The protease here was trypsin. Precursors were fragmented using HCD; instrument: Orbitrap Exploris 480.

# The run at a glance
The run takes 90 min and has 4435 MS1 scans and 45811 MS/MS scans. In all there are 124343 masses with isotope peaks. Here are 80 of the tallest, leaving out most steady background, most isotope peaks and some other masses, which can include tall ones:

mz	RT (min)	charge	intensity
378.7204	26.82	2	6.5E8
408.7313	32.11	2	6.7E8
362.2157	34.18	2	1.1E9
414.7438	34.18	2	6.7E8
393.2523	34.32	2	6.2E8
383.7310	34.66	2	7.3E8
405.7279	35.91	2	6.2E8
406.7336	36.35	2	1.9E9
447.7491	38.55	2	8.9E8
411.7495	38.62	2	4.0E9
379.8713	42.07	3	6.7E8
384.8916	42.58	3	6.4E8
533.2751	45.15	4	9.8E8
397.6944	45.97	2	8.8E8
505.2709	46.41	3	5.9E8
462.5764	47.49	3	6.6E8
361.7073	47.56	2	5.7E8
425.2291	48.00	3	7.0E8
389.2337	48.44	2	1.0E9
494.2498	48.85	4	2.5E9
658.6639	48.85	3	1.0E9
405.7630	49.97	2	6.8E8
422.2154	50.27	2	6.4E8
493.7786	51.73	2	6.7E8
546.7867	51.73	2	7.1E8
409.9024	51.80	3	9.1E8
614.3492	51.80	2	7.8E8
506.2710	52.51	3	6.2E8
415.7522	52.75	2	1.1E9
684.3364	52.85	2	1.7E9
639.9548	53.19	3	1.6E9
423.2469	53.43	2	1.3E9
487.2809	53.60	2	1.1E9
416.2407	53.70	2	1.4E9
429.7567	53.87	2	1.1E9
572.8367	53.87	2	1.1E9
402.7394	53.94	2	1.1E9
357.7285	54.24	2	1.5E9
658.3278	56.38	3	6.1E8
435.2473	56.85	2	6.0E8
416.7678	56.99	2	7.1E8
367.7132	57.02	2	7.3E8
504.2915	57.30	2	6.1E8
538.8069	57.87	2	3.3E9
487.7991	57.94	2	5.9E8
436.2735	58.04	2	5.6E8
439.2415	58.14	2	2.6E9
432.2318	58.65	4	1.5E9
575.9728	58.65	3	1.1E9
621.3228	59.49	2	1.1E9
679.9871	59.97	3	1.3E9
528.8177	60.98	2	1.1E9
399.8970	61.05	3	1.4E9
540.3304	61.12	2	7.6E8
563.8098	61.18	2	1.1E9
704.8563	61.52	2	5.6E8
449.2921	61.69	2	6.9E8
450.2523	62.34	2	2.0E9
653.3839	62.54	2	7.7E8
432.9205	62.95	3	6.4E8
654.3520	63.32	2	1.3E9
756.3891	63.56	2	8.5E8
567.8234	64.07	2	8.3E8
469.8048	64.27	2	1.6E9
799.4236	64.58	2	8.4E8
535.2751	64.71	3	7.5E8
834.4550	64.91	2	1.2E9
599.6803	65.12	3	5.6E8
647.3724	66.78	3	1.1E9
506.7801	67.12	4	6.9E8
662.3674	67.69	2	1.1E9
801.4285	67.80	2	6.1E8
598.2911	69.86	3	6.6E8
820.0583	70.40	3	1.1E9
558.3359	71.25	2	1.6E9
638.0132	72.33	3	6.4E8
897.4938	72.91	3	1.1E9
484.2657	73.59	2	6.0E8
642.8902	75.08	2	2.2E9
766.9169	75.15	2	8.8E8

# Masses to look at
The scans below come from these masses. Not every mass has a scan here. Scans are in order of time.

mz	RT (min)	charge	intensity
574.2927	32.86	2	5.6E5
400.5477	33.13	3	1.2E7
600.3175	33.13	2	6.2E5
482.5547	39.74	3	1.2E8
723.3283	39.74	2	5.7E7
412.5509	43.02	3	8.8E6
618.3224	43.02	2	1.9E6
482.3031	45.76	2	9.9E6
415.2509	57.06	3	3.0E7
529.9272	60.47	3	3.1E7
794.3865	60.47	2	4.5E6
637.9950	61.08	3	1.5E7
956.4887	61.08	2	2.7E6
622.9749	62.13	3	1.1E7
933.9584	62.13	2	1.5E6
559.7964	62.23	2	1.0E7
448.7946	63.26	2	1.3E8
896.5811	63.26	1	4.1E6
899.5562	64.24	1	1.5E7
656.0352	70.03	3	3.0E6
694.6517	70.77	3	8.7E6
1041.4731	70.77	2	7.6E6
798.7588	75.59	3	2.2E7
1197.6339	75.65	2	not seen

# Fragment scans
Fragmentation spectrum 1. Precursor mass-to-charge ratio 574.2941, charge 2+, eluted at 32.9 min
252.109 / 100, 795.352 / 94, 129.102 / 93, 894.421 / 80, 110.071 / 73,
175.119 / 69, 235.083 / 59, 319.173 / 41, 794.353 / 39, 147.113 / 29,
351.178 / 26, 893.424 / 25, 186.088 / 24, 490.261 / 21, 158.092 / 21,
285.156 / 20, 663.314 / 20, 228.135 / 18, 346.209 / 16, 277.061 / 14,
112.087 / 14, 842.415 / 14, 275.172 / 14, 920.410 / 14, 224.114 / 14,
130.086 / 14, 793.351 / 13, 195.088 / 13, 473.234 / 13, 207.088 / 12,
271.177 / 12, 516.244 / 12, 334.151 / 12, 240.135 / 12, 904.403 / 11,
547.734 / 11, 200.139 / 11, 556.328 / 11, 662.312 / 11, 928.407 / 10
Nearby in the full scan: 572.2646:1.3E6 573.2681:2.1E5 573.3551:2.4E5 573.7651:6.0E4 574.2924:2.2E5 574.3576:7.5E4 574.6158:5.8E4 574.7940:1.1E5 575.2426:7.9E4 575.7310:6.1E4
Matched peaks:
y1 +K: 147.11
y3 +AG: 275.17
y6 +IC[Carbamidomethyl]D: 663.31
y8 +QE: 920.41
y1-18: 129.10
y1-17: 130.09
Hits:
1. KVQEIC[Carbamidomethyl]DAGK: 90%

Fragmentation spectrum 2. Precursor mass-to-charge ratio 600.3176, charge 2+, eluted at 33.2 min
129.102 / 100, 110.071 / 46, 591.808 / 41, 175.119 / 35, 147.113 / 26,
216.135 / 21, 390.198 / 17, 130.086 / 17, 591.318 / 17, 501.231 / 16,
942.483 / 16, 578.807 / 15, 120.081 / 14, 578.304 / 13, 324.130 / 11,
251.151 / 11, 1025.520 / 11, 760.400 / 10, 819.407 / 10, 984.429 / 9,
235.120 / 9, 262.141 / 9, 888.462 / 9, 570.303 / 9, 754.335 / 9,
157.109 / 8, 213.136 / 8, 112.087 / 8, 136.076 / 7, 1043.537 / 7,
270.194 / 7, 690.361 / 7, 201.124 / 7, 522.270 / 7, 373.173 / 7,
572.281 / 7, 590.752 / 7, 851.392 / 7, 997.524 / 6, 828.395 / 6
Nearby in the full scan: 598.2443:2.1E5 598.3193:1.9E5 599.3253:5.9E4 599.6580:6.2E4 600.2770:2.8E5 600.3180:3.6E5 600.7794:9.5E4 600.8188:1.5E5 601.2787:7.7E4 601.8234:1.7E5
Matched peaks:
y1 +R: 175.12
y7: 942.48
y8 +T: 1043.54
y8^2+: 522.27
b6: 760.40
b7 +Q: 888.46
b8 +H: 1025.52
y1-18: 157.11
a8: 997.52
p-18^2+: 591.32
p-17^2+: 591.81
H immonium: 110.07
R-17 immonium: 112.09
Y immonium: 136.08
Hits:
1. RTPLYEQHR: 99%

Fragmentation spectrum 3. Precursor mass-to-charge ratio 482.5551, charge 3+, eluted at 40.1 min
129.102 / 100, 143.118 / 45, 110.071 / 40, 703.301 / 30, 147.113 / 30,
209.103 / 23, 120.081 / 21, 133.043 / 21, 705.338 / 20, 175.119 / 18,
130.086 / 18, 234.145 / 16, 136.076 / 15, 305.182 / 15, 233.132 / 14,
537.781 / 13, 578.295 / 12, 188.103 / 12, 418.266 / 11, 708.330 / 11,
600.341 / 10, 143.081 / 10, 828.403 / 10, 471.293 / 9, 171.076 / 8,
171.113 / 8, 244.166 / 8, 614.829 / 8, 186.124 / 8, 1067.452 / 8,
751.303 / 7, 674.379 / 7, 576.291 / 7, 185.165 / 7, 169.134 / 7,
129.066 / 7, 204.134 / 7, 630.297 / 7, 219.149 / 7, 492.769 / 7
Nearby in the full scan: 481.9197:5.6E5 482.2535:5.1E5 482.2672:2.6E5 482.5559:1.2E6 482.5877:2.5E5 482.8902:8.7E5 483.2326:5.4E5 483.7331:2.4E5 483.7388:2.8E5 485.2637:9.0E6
Matched peaks:
y1 +K: 147.11
y2 +S: 234.15
y3 +A: 305.18
y4 +L: 418.27
y5 +C[Carbamidomethyl]: 578.30
y9: 1067.45
b2 +GI: 171.11
b7: 708.33
y1-18: 129.10
y1-17: 130.09
a2: 143.12
H immonium: 110.07
C(cam) immonium: 133.04
Hits:
1. GIAHAEEC[Carbamidomethyl]C[Carbamidomethyl]LASK: 99%

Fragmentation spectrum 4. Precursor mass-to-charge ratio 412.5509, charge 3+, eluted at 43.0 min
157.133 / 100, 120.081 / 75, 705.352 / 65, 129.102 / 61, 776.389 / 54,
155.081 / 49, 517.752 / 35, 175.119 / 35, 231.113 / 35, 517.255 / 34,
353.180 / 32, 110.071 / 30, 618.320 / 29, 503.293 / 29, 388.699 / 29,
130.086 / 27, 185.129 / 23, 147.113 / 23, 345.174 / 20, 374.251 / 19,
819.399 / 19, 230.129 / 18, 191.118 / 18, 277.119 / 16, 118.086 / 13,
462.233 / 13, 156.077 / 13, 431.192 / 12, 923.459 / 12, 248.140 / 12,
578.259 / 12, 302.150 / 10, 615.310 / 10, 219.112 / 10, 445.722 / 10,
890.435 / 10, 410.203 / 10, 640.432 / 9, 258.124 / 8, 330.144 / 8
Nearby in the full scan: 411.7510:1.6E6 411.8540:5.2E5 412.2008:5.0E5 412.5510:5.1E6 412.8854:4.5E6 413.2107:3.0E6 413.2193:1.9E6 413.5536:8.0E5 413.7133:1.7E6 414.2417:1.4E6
Matched peaks:
y1 +R: 175.12
y3 +AK: 374.25
y4 +E: 503.29
y6 +SD: 705.35
y6^2+: 353.18
y7 +A: 776.39
y7^2+: 388.70
y8 +F: 923.46
y8^2+: 462.23
b2 +AL: 185.13
b6: 618.32
y9-18^2+: 517.26
y9-17^2+: 517.75
a2: 157.13
int(FA-28): 191.12
int(FA): 219.11
F immonium: 120.08
Hits:
1. ALQFASDEAKR: 99%

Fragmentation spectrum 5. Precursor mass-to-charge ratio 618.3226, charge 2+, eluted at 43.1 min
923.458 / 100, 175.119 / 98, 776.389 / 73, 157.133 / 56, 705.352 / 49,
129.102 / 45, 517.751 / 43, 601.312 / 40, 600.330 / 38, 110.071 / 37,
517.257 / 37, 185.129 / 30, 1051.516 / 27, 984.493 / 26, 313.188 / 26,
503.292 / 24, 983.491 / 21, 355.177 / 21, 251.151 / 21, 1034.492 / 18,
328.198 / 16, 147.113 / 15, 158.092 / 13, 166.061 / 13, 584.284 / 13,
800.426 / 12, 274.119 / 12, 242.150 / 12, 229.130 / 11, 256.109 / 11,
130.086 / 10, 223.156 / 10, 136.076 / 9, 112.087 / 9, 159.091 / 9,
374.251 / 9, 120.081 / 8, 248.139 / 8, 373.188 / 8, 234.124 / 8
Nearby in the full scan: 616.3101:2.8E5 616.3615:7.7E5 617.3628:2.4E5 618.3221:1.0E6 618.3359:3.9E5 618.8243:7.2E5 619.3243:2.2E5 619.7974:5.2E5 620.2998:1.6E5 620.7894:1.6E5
Same neutral mass as scan 4, at another charge and at about the same time. Recurring here: that scan's b2, y1, y3, y4, y6, y7 and y8.
Matched peaks:
y1 +R: 175.12
y3 +AK: 374.25
y4 +E: 503.29
y6 +SD: 705.35
y7 +A: 776.39
y8 +F: 923.46
y9 +Q: 1051.52
b2 +AL: 185.13
b3 +Q: 313.19
y1-17: 158.09
y9-17: 1034.49
y9-18^2+: 517.26
y9-17^2+: 517.75
a2: 157.13
int(LQ): 242.15
R-17 immonium: 112.09
F immonium: 120.08
Hits:
1. ALQFASDEAKR: 99%

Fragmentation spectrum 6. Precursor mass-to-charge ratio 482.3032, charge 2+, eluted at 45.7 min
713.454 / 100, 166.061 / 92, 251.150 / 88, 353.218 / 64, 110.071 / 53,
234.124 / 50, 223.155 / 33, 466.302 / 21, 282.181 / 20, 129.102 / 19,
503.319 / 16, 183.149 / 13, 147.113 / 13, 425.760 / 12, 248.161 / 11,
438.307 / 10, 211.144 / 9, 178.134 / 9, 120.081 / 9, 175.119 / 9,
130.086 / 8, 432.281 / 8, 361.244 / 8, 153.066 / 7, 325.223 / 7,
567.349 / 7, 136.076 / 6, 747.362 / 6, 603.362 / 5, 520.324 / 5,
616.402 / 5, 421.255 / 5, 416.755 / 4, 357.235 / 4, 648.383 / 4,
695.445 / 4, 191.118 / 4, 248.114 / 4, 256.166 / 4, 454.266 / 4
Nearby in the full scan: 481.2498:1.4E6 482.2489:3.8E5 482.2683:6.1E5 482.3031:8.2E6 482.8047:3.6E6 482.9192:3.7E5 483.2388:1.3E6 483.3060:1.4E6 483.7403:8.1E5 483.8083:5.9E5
Matched peaks:
y1 +K: 147.11
y2 +T: 248.16
y3 +I: 361.24
y4 +A: 432.28
y5 +A: 503.32
y6 +I: 616.40
y7 +P: 713.45
y7^2+: 357.24
y8^2+ +H: 425.76
b2 +IH: 251.15
b6: 603.36
y1-18: 129.10
y1-17: 130.09
y7-18: 695.45
y8-18^2+: 416.76
a2: 223.16
int(PI-28): 183.15
int(PI): 211.14
int(IAA): 256.17
int(PIA): 282.18
int(PIAA): 353.22
int(PIAAI): 466.30
int(PIAAIT): 567.35
H immonium: 110.07
Hits:
1. IHPIAAITK: 99%

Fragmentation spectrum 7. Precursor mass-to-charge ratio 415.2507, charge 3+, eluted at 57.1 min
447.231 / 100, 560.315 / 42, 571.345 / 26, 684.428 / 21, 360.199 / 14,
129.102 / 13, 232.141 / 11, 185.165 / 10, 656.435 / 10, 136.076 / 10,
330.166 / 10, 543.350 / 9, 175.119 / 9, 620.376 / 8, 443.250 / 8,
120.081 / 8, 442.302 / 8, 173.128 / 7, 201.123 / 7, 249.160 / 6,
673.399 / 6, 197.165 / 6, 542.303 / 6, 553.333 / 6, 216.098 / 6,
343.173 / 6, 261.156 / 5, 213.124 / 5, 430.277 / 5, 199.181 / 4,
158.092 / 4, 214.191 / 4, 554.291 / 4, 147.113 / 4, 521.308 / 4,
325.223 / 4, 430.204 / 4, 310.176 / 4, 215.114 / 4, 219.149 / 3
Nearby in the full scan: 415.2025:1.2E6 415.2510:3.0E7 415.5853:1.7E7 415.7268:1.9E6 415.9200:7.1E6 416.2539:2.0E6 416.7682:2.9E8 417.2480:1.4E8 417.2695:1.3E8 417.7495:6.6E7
Matched peaks:
y1 +R: 175.12
y2 +G: 232.14
y3 +Q: 360.20
y4 +S: 447.23
y5 +L: 560.32
y6 +I: 673.40
b4: 442.30
b5 +E: 571.35
b6 +I: 684.43
y1-17: 158.09
y2-17: 215.11
y3-17: 343.17
y4-17: 430.20
y5-18: 542.30
b5-18: 553.33
a2: 214.19
a5: 543.35
a6: 656.44
int(IS-28): 173.13
int(IS): 201.12
int(SQ): 216.10
int(SLE): 330.17
int(ISLE): 443.25
Hits:
1. KISLEILSQGR: 75%
2. KISLELLSQGR: 20%
Leucine and isoleucine cannot be told apart here.

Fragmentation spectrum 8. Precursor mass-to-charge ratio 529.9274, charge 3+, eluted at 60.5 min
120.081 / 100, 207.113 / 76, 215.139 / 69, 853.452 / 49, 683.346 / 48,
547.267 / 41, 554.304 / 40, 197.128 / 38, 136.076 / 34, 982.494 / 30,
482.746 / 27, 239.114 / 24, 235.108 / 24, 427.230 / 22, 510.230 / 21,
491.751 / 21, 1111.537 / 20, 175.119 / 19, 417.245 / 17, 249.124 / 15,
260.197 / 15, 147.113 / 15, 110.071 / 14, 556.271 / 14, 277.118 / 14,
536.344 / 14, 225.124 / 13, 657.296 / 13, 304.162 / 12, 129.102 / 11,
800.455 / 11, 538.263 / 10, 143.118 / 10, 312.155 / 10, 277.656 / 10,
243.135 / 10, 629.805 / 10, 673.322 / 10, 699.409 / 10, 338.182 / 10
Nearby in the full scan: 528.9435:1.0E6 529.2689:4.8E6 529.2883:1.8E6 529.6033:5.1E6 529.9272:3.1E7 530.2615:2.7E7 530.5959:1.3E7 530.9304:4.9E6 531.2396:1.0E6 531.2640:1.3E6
Matched peaks:
y1 +R: 175.12
y2 +E: 304.16
y3 +L: 417.25
y4 +H: 554.30
y4^2+: 277.66
y5 +E: 683.35
y7 +GI: 853.45
y7^2+: 427.23
y8 +E: 982.49
y8^2+: 491.75
y9 +E: 1111.54
y9^2+: 556.27
y10^2+ +F: 629.81
y11^2+ +S: 673.32
b2 +EL: 243.14
y8-18^2+: 482.75
y9-18^2+: 547.27
b2-18: 225.12
b3-18: 312.16
a2: 215.14
int(SF-28): 207.11
int(SF): 235.11
int(FE-28): 249.12
int(FE): 277.12
H immonium: 110.07
F immonium: 120.08
Hits:
1. ELSFEEGIEHLER: 99%

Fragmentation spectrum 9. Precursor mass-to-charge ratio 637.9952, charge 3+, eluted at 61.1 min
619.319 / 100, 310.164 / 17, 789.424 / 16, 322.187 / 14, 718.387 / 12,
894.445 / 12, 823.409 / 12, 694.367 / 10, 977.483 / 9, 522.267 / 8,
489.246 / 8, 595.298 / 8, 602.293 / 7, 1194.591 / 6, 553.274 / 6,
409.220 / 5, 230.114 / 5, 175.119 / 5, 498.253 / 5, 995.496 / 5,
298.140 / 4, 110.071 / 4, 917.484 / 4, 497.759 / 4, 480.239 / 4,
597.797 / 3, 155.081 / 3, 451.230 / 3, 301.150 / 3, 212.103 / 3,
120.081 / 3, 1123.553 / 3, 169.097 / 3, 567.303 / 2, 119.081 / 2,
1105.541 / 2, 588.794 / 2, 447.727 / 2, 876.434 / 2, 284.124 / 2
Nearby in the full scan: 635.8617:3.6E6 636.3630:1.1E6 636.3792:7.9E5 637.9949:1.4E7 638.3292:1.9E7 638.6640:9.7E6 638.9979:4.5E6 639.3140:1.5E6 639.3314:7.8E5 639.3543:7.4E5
Matched peaks:
y1 +R: 175.12
y2 +F: 322.19
y3 +E: 451.23
y4 +A: 522.27
y5 +P: 619.32
y5^2+: 310.16
y6 +V: 718.39
y7 +A: 789.42
y8 +Q: 917.48
b4: 409.22
b5 +W: 595.30
b6 +V: 694.37
b7 +E: 823.41
b8 +A: 894.45
b8^2+: 447.73
b9 +T: 995.50
b9^2+: 498.25
b10 +Q: 1123.55
b11 +A: 1194.59
b11^2+: 597.80
y5-17: 602.29
b8-18: 876.43
b9-18: 977.48
b9-18^2+: 489.25
b10-18: 1105.54
b10-18^2+: 553.27
b11-18^2+: 588.79
a5: 567.30
int(PA): 169.10
int(TQ-18): 212.10
int(TQ): 230.11
int(PAE): 298.14
int(ATQ): 301.15
H immonium: 110.07
F immonium: 120.08
Hits:
1. GTIHWVEATQAVPAEFR: 99%

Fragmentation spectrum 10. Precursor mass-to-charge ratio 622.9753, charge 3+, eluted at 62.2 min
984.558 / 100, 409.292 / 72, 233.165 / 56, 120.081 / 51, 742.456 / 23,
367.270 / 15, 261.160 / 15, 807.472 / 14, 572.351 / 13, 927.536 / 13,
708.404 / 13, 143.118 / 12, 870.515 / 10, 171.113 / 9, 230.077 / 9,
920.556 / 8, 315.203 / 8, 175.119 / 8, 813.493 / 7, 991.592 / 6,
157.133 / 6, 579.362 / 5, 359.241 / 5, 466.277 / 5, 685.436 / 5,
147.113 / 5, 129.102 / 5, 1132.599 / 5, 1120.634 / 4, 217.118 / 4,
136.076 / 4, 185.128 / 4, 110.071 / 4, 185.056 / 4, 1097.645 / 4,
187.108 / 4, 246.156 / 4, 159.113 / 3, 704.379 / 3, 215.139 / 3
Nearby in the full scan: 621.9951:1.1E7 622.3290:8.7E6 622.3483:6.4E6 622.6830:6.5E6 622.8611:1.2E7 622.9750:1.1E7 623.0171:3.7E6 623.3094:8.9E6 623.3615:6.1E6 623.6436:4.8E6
Matched peaks:
y1 +R: 175.12
y3 +YK: 466.28
y4 +I: 579.36
y5 +E: 708.40
y6 +V: 807.47
y7 +L: 920.56
y8 +A: 991.59
y9 +E: 1120.63
y12^2+ +SAE: 704.38
b2 +DN: 230.08
Y immonium: 136.08
Hits:
1. DNTESAEEALVEIYKR: 90%

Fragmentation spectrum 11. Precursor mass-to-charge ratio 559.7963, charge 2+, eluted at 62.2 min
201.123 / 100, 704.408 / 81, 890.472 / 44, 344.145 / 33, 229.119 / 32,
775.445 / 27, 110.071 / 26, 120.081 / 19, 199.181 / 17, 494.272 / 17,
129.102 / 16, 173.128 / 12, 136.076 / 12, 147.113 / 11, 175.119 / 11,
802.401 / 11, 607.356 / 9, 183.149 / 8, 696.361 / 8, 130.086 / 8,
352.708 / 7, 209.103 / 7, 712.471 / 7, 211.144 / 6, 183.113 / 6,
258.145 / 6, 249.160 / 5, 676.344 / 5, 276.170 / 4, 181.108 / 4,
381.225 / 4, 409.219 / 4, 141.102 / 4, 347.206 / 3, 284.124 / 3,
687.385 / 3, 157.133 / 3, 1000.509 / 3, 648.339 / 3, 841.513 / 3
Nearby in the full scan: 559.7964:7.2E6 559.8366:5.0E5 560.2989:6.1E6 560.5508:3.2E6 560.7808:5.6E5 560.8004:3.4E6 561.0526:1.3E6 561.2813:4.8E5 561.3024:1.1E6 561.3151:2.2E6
Matched peaks:
y1 +R: 175.12
y2 +T: 276.17
y3 +A: 347.21
y4 +F: 494.27
y5 +I: 607.36
y6 +P: 704.41
y6^2+: 352.71
y7 +A: 775.45
y8 +D: 890.47
b2 +DL: 229.12
b3 +D: 344.15
y6-17: 687.39
a2: 201.12
int(PI-28): 183.15
int(PI): 211.14
int(DAP): 284.12
F immonium: 120.08
Hits:
1. DLDAPIFATR: 99%

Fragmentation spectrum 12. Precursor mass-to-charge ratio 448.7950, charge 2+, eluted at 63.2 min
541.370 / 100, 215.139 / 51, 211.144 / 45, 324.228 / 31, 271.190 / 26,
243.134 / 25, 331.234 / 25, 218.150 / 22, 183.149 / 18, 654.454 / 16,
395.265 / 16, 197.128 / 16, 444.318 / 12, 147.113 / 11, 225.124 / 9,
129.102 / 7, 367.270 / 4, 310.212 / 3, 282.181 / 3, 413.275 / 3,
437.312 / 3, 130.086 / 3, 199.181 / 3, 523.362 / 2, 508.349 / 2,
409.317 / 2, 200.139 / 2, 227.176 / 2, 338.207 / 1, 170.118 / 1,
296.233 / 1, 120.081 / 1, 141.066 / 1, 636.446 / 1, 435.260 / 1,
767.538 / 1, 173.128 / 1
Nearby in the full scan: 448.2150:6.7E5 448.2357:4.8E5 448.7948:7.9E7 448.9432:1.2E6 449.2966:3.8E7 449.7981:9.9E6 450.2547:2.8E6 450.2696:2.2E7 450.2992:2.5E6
Matched peaks:
y1 +K: 147.11
y2 +A: 218.15
y3 +I: 331.23
y4 +L: 444.32
y5 +P: 541.37
y5^2+: 271.19
y6 +I: 654.45
y7 +L: 767.54
b2 +EL: 243.13
y1-18: 129.10
y1-17: 130.09
y2-18: 200.14
b2-18: 225.12
b3-18: 338.21
b4-18: 435.26
a2: 215.14
int(IP-28): 183.15
int(LI-28): 199.18
int(IP): 211.14
int(LI): 227.18
int(LIP): 324.23
int(PLIA): 395.27
int(LIPL): 437.31
Hits:
1. ELIPLIAK: 99%

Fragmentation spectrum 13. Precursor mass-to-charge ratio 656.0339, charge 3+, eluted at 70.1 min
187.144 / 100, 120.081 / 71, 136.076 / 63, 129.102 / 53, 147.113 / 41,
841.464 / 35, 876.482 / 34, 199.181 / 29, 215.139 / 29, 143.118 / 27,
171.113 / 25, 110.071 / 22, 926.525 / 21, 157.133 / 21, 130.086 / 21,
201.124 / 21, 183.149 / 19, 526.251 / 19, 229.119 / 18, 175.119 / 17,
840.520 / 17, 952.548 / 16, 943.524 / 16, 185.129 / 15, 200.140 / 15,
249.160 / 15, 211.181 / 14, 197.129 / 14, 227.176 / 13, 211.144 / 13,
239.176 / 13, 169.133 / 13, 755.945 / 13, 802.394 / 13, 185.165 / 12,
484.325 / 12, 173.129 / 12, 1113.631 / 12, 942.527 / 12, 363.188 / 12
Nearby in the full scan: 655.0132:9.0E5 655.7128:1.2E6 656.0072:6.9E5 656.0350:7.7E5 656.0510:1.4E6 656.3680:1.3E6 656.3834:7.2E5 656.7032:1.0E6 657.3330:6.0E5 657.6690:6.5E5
Matched peaks:
y1 +K: 147.11
y3 +TD: 363.19
y4 +Y: 526.25
y6 +YI: 802.39
y14^2+: 876.48
b2 +TI: 215.14
b8: 952.55
y1-18: 129.10
y1-17: 130.09
b2-18: 197.13
a2: 187.14
Y immonium: 136.08
Hits:
1. TILLRPEEIVYIYTDK: 90%

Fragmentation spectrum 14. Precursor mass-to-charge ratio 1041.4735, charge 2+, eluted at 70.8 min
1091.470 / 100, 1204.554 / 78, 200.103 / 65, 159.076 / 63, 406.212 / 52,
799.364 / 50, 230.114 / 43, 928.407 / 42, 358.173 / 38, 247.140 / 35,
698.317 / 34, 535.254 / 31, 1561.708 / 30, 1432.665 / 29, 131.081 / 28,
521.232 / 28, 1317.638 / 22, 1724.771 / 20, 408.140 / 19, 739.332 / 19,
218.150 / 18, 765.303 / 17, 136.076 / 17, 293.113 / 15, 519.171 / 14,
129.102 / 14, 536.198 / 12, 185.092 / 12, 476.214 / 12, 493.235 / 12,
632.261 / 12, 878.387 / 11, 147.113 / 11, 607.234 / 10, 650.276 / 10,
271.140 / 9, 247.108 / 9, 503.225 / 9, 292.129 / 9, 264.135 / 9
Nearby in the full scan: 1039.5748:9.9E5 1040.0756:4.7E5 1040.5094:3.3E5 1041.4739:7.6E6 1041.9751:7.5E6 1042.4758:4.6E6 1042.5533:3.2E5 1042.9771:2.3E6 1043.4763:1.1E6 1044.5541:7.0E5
Matched peaks:
y1 +K: 147.11
y2 +A: 218.15
y4 +GM: 406.21
y5 +E: 535.25
y6 +Y: 698.32
y7 +T: 799.36
y8 +E: 928.41
y9 +Y: 1091.47
y10 +I: 1204.55
y11 +I: 1317.64
y12 +D: 1432.67
y13 +E: 1561.71
y14 +Y: 1724.77
b2 +SA: 159.08
b3 +A: 230.11
b4 +Q: 358.17
b5 +Y: 521.23
b6 +E: 650.28
b7 +D: 765.30
b8 +I: 878.39
y1-18: 129.10
b5-18: 503.23
b6-18: 632.26
a2: 131.08
int(AQ): 200.10
int(QY-28): 264.14
int(AAQ): 271.14
int(QY): 292.13
int(YE): 293.11
int(YED): 408.14
int(QYED): 536.20
Y immonium: 136.08
Hits:
1. SAAQYEDIIYETYEGMAK: 99%

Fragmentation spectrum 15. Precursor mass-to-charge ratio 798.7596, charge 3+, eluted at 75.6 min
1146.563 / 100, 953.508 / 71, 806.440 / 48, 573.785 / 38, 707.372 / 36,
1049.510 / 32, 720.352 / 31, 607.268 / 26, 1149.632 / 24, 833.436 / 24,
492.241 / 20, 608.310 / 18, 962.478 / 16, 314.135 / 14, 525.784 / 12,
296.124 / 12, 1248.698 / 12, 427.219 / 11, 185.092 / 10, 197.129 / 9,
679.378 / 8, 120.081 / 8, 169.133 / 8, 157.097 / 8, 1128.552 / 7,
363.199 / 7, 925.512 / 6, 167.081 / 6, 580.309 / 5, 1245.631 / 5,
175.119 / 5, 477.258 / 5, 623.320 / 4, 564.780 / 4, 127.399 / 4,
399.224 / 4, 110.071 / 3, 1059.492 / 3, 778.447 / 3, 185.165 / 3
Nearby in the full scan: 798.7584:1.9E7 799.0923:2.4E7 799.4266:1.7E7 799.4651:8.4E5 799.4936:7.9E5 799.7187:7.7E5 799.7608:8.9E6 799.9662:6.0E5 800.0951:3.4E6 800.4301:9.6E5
Matched peaks:
y1 +R: 175.12
y3 +ST: 363.20
y4 +E: 492.24
y5 +D: 607.27
y6 +L: 720.35
y7 +L: 833.44
y8 +E: 962.48
y9 +S: 1049.51
y10 +P: 1146.56
y10^2+: 573.79
y11 +V: 1245.63
y11^2+: 623.32
b5: 608.31
b6 +V: 707.37
b7 +V: 806.44
b8 +F: 953.51
b8^2+: 477.26
b9^2+ +P: 525.78
b10 +V: 1149.63
b11 +V: 1248.70
y10-18: 1128.55
y10-18^2+: 564.78
a5: 580.31
a6: 679.38
a7: 778.45
a8: 925.51
int(PS-28): 157.10
int(PS-18): 167.08
int(PV-28): 169.13
int(PS): 185.09
int(PV): 197.13
int(PSE-18): 296.12
int(PSE): 314.14
int(PSEL): 427.22
H immonium: 110.07
F immonium: 120.08
Hits:
1. DLLEHVVFPVVPSELLDESTR: 99%

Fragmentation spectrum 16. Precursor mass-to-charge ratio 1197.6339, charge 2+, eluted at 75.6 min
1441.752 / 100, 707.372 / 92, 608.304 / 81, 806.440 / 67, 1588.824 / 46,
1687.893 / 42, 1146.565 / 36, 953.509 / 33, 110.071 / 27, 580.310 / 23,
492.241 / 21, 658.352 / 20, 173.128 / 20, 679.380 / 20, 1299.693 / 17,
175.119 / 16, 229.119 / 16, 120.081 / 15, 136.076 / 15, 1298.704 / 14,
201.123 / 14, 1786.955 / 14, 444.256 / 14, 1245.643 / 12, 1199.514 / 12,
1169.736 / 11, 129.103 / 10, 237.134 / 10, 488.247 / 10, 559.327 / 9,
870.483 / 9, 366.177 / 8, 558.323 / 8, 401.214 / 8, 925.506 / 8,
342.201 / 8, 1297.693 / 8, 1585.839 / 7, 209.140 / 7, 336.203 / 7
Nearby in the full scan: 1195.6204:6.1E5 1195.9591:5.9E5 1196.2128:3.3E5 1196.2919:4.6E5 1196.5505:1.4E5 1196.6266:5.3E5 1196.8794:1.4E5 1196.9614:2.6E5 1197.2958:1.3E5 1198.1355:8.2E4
Same neutral mass as scan 15, in a different charge state and at about the same time. Shared peaks include scan 15's b5, b6, b7, b8, y1, y4, y10 and y11.
Matched peaks:
y1 +R: 175.12
y4 +EST: 492.24
y10: 1146.57
y11 +V: 1245.64
y13 +PV: 1441.75
y14 +F: 1588.82
y15 +V: 1687.89
y16 +V: 1786.96
b2 +DL: 229.12
b3 +L: 342.20
b5 +EH: 608.30
b6 +V: 707.37
b7 +V: 806.44
b8 +F: 953.51
a2: 201.12
a5: 580.31
a6: 679.38
int(HV-28): 209.14
int(HV): 237.13
int(HVV): 336.20
int(EHV): 366.18
H immonium: 110.07
F immonium: 120.08
Hits:
1. DLLEHVVFPVVPSELLDESTR: 99%

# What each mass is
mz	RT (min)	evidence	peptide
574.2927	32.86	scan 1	KVQEIC[Carbamidomethyl]DAGK
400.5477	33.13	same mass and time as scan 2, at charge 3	RTPLYEQHR
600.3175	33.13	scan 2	RTPLYEQHR
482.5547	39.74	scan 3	GIAHAEEC[Carbamidomethyl]C[Carbamidomethyl]LASK
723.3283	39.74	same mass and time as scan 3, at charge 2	GIAHAEEC[Carbamidomethyl]C[Carbamidomethyl]LASK
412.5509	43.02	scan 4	ALQFASDEAKR
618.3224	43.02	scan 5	ALQFASDEAKR
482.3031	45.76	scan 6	IHPIAAITK
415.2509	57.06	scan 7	KISLEILSQGR (I or L uncertain)
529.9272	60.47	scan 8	ELSFEEGIEHLER
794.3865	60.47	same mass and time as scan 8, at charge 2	ELSFEEGIEHLER
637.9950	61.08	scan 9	GTIHWVEATQAVPAEFR
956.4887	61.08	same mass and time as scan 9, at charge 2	GTIHWVEATQAVPAEFR
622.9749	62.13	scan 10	DNTESAEEALVEIYKR
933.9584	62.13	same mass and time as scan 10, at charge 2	DNTESAEEALVEIYKR
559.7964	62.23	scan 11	DLDAPIFATR
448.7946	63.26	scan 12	ELIPLIAK
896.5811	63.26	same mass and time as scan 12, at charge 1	ELIPLIAK
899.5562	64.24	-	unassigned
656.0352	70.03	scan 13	TILLRPEEIVYIYTDK
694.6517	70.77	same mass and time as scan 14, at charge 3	SAAQYEDIIYETYEGMAK
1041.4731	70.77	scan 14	SAAQYEDIIYETYEGMAK
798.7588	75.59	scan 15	DLLEHVVFPVVPSELLDESTR
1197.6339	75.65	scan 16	DLLEHVVFPVVPSELLDESTR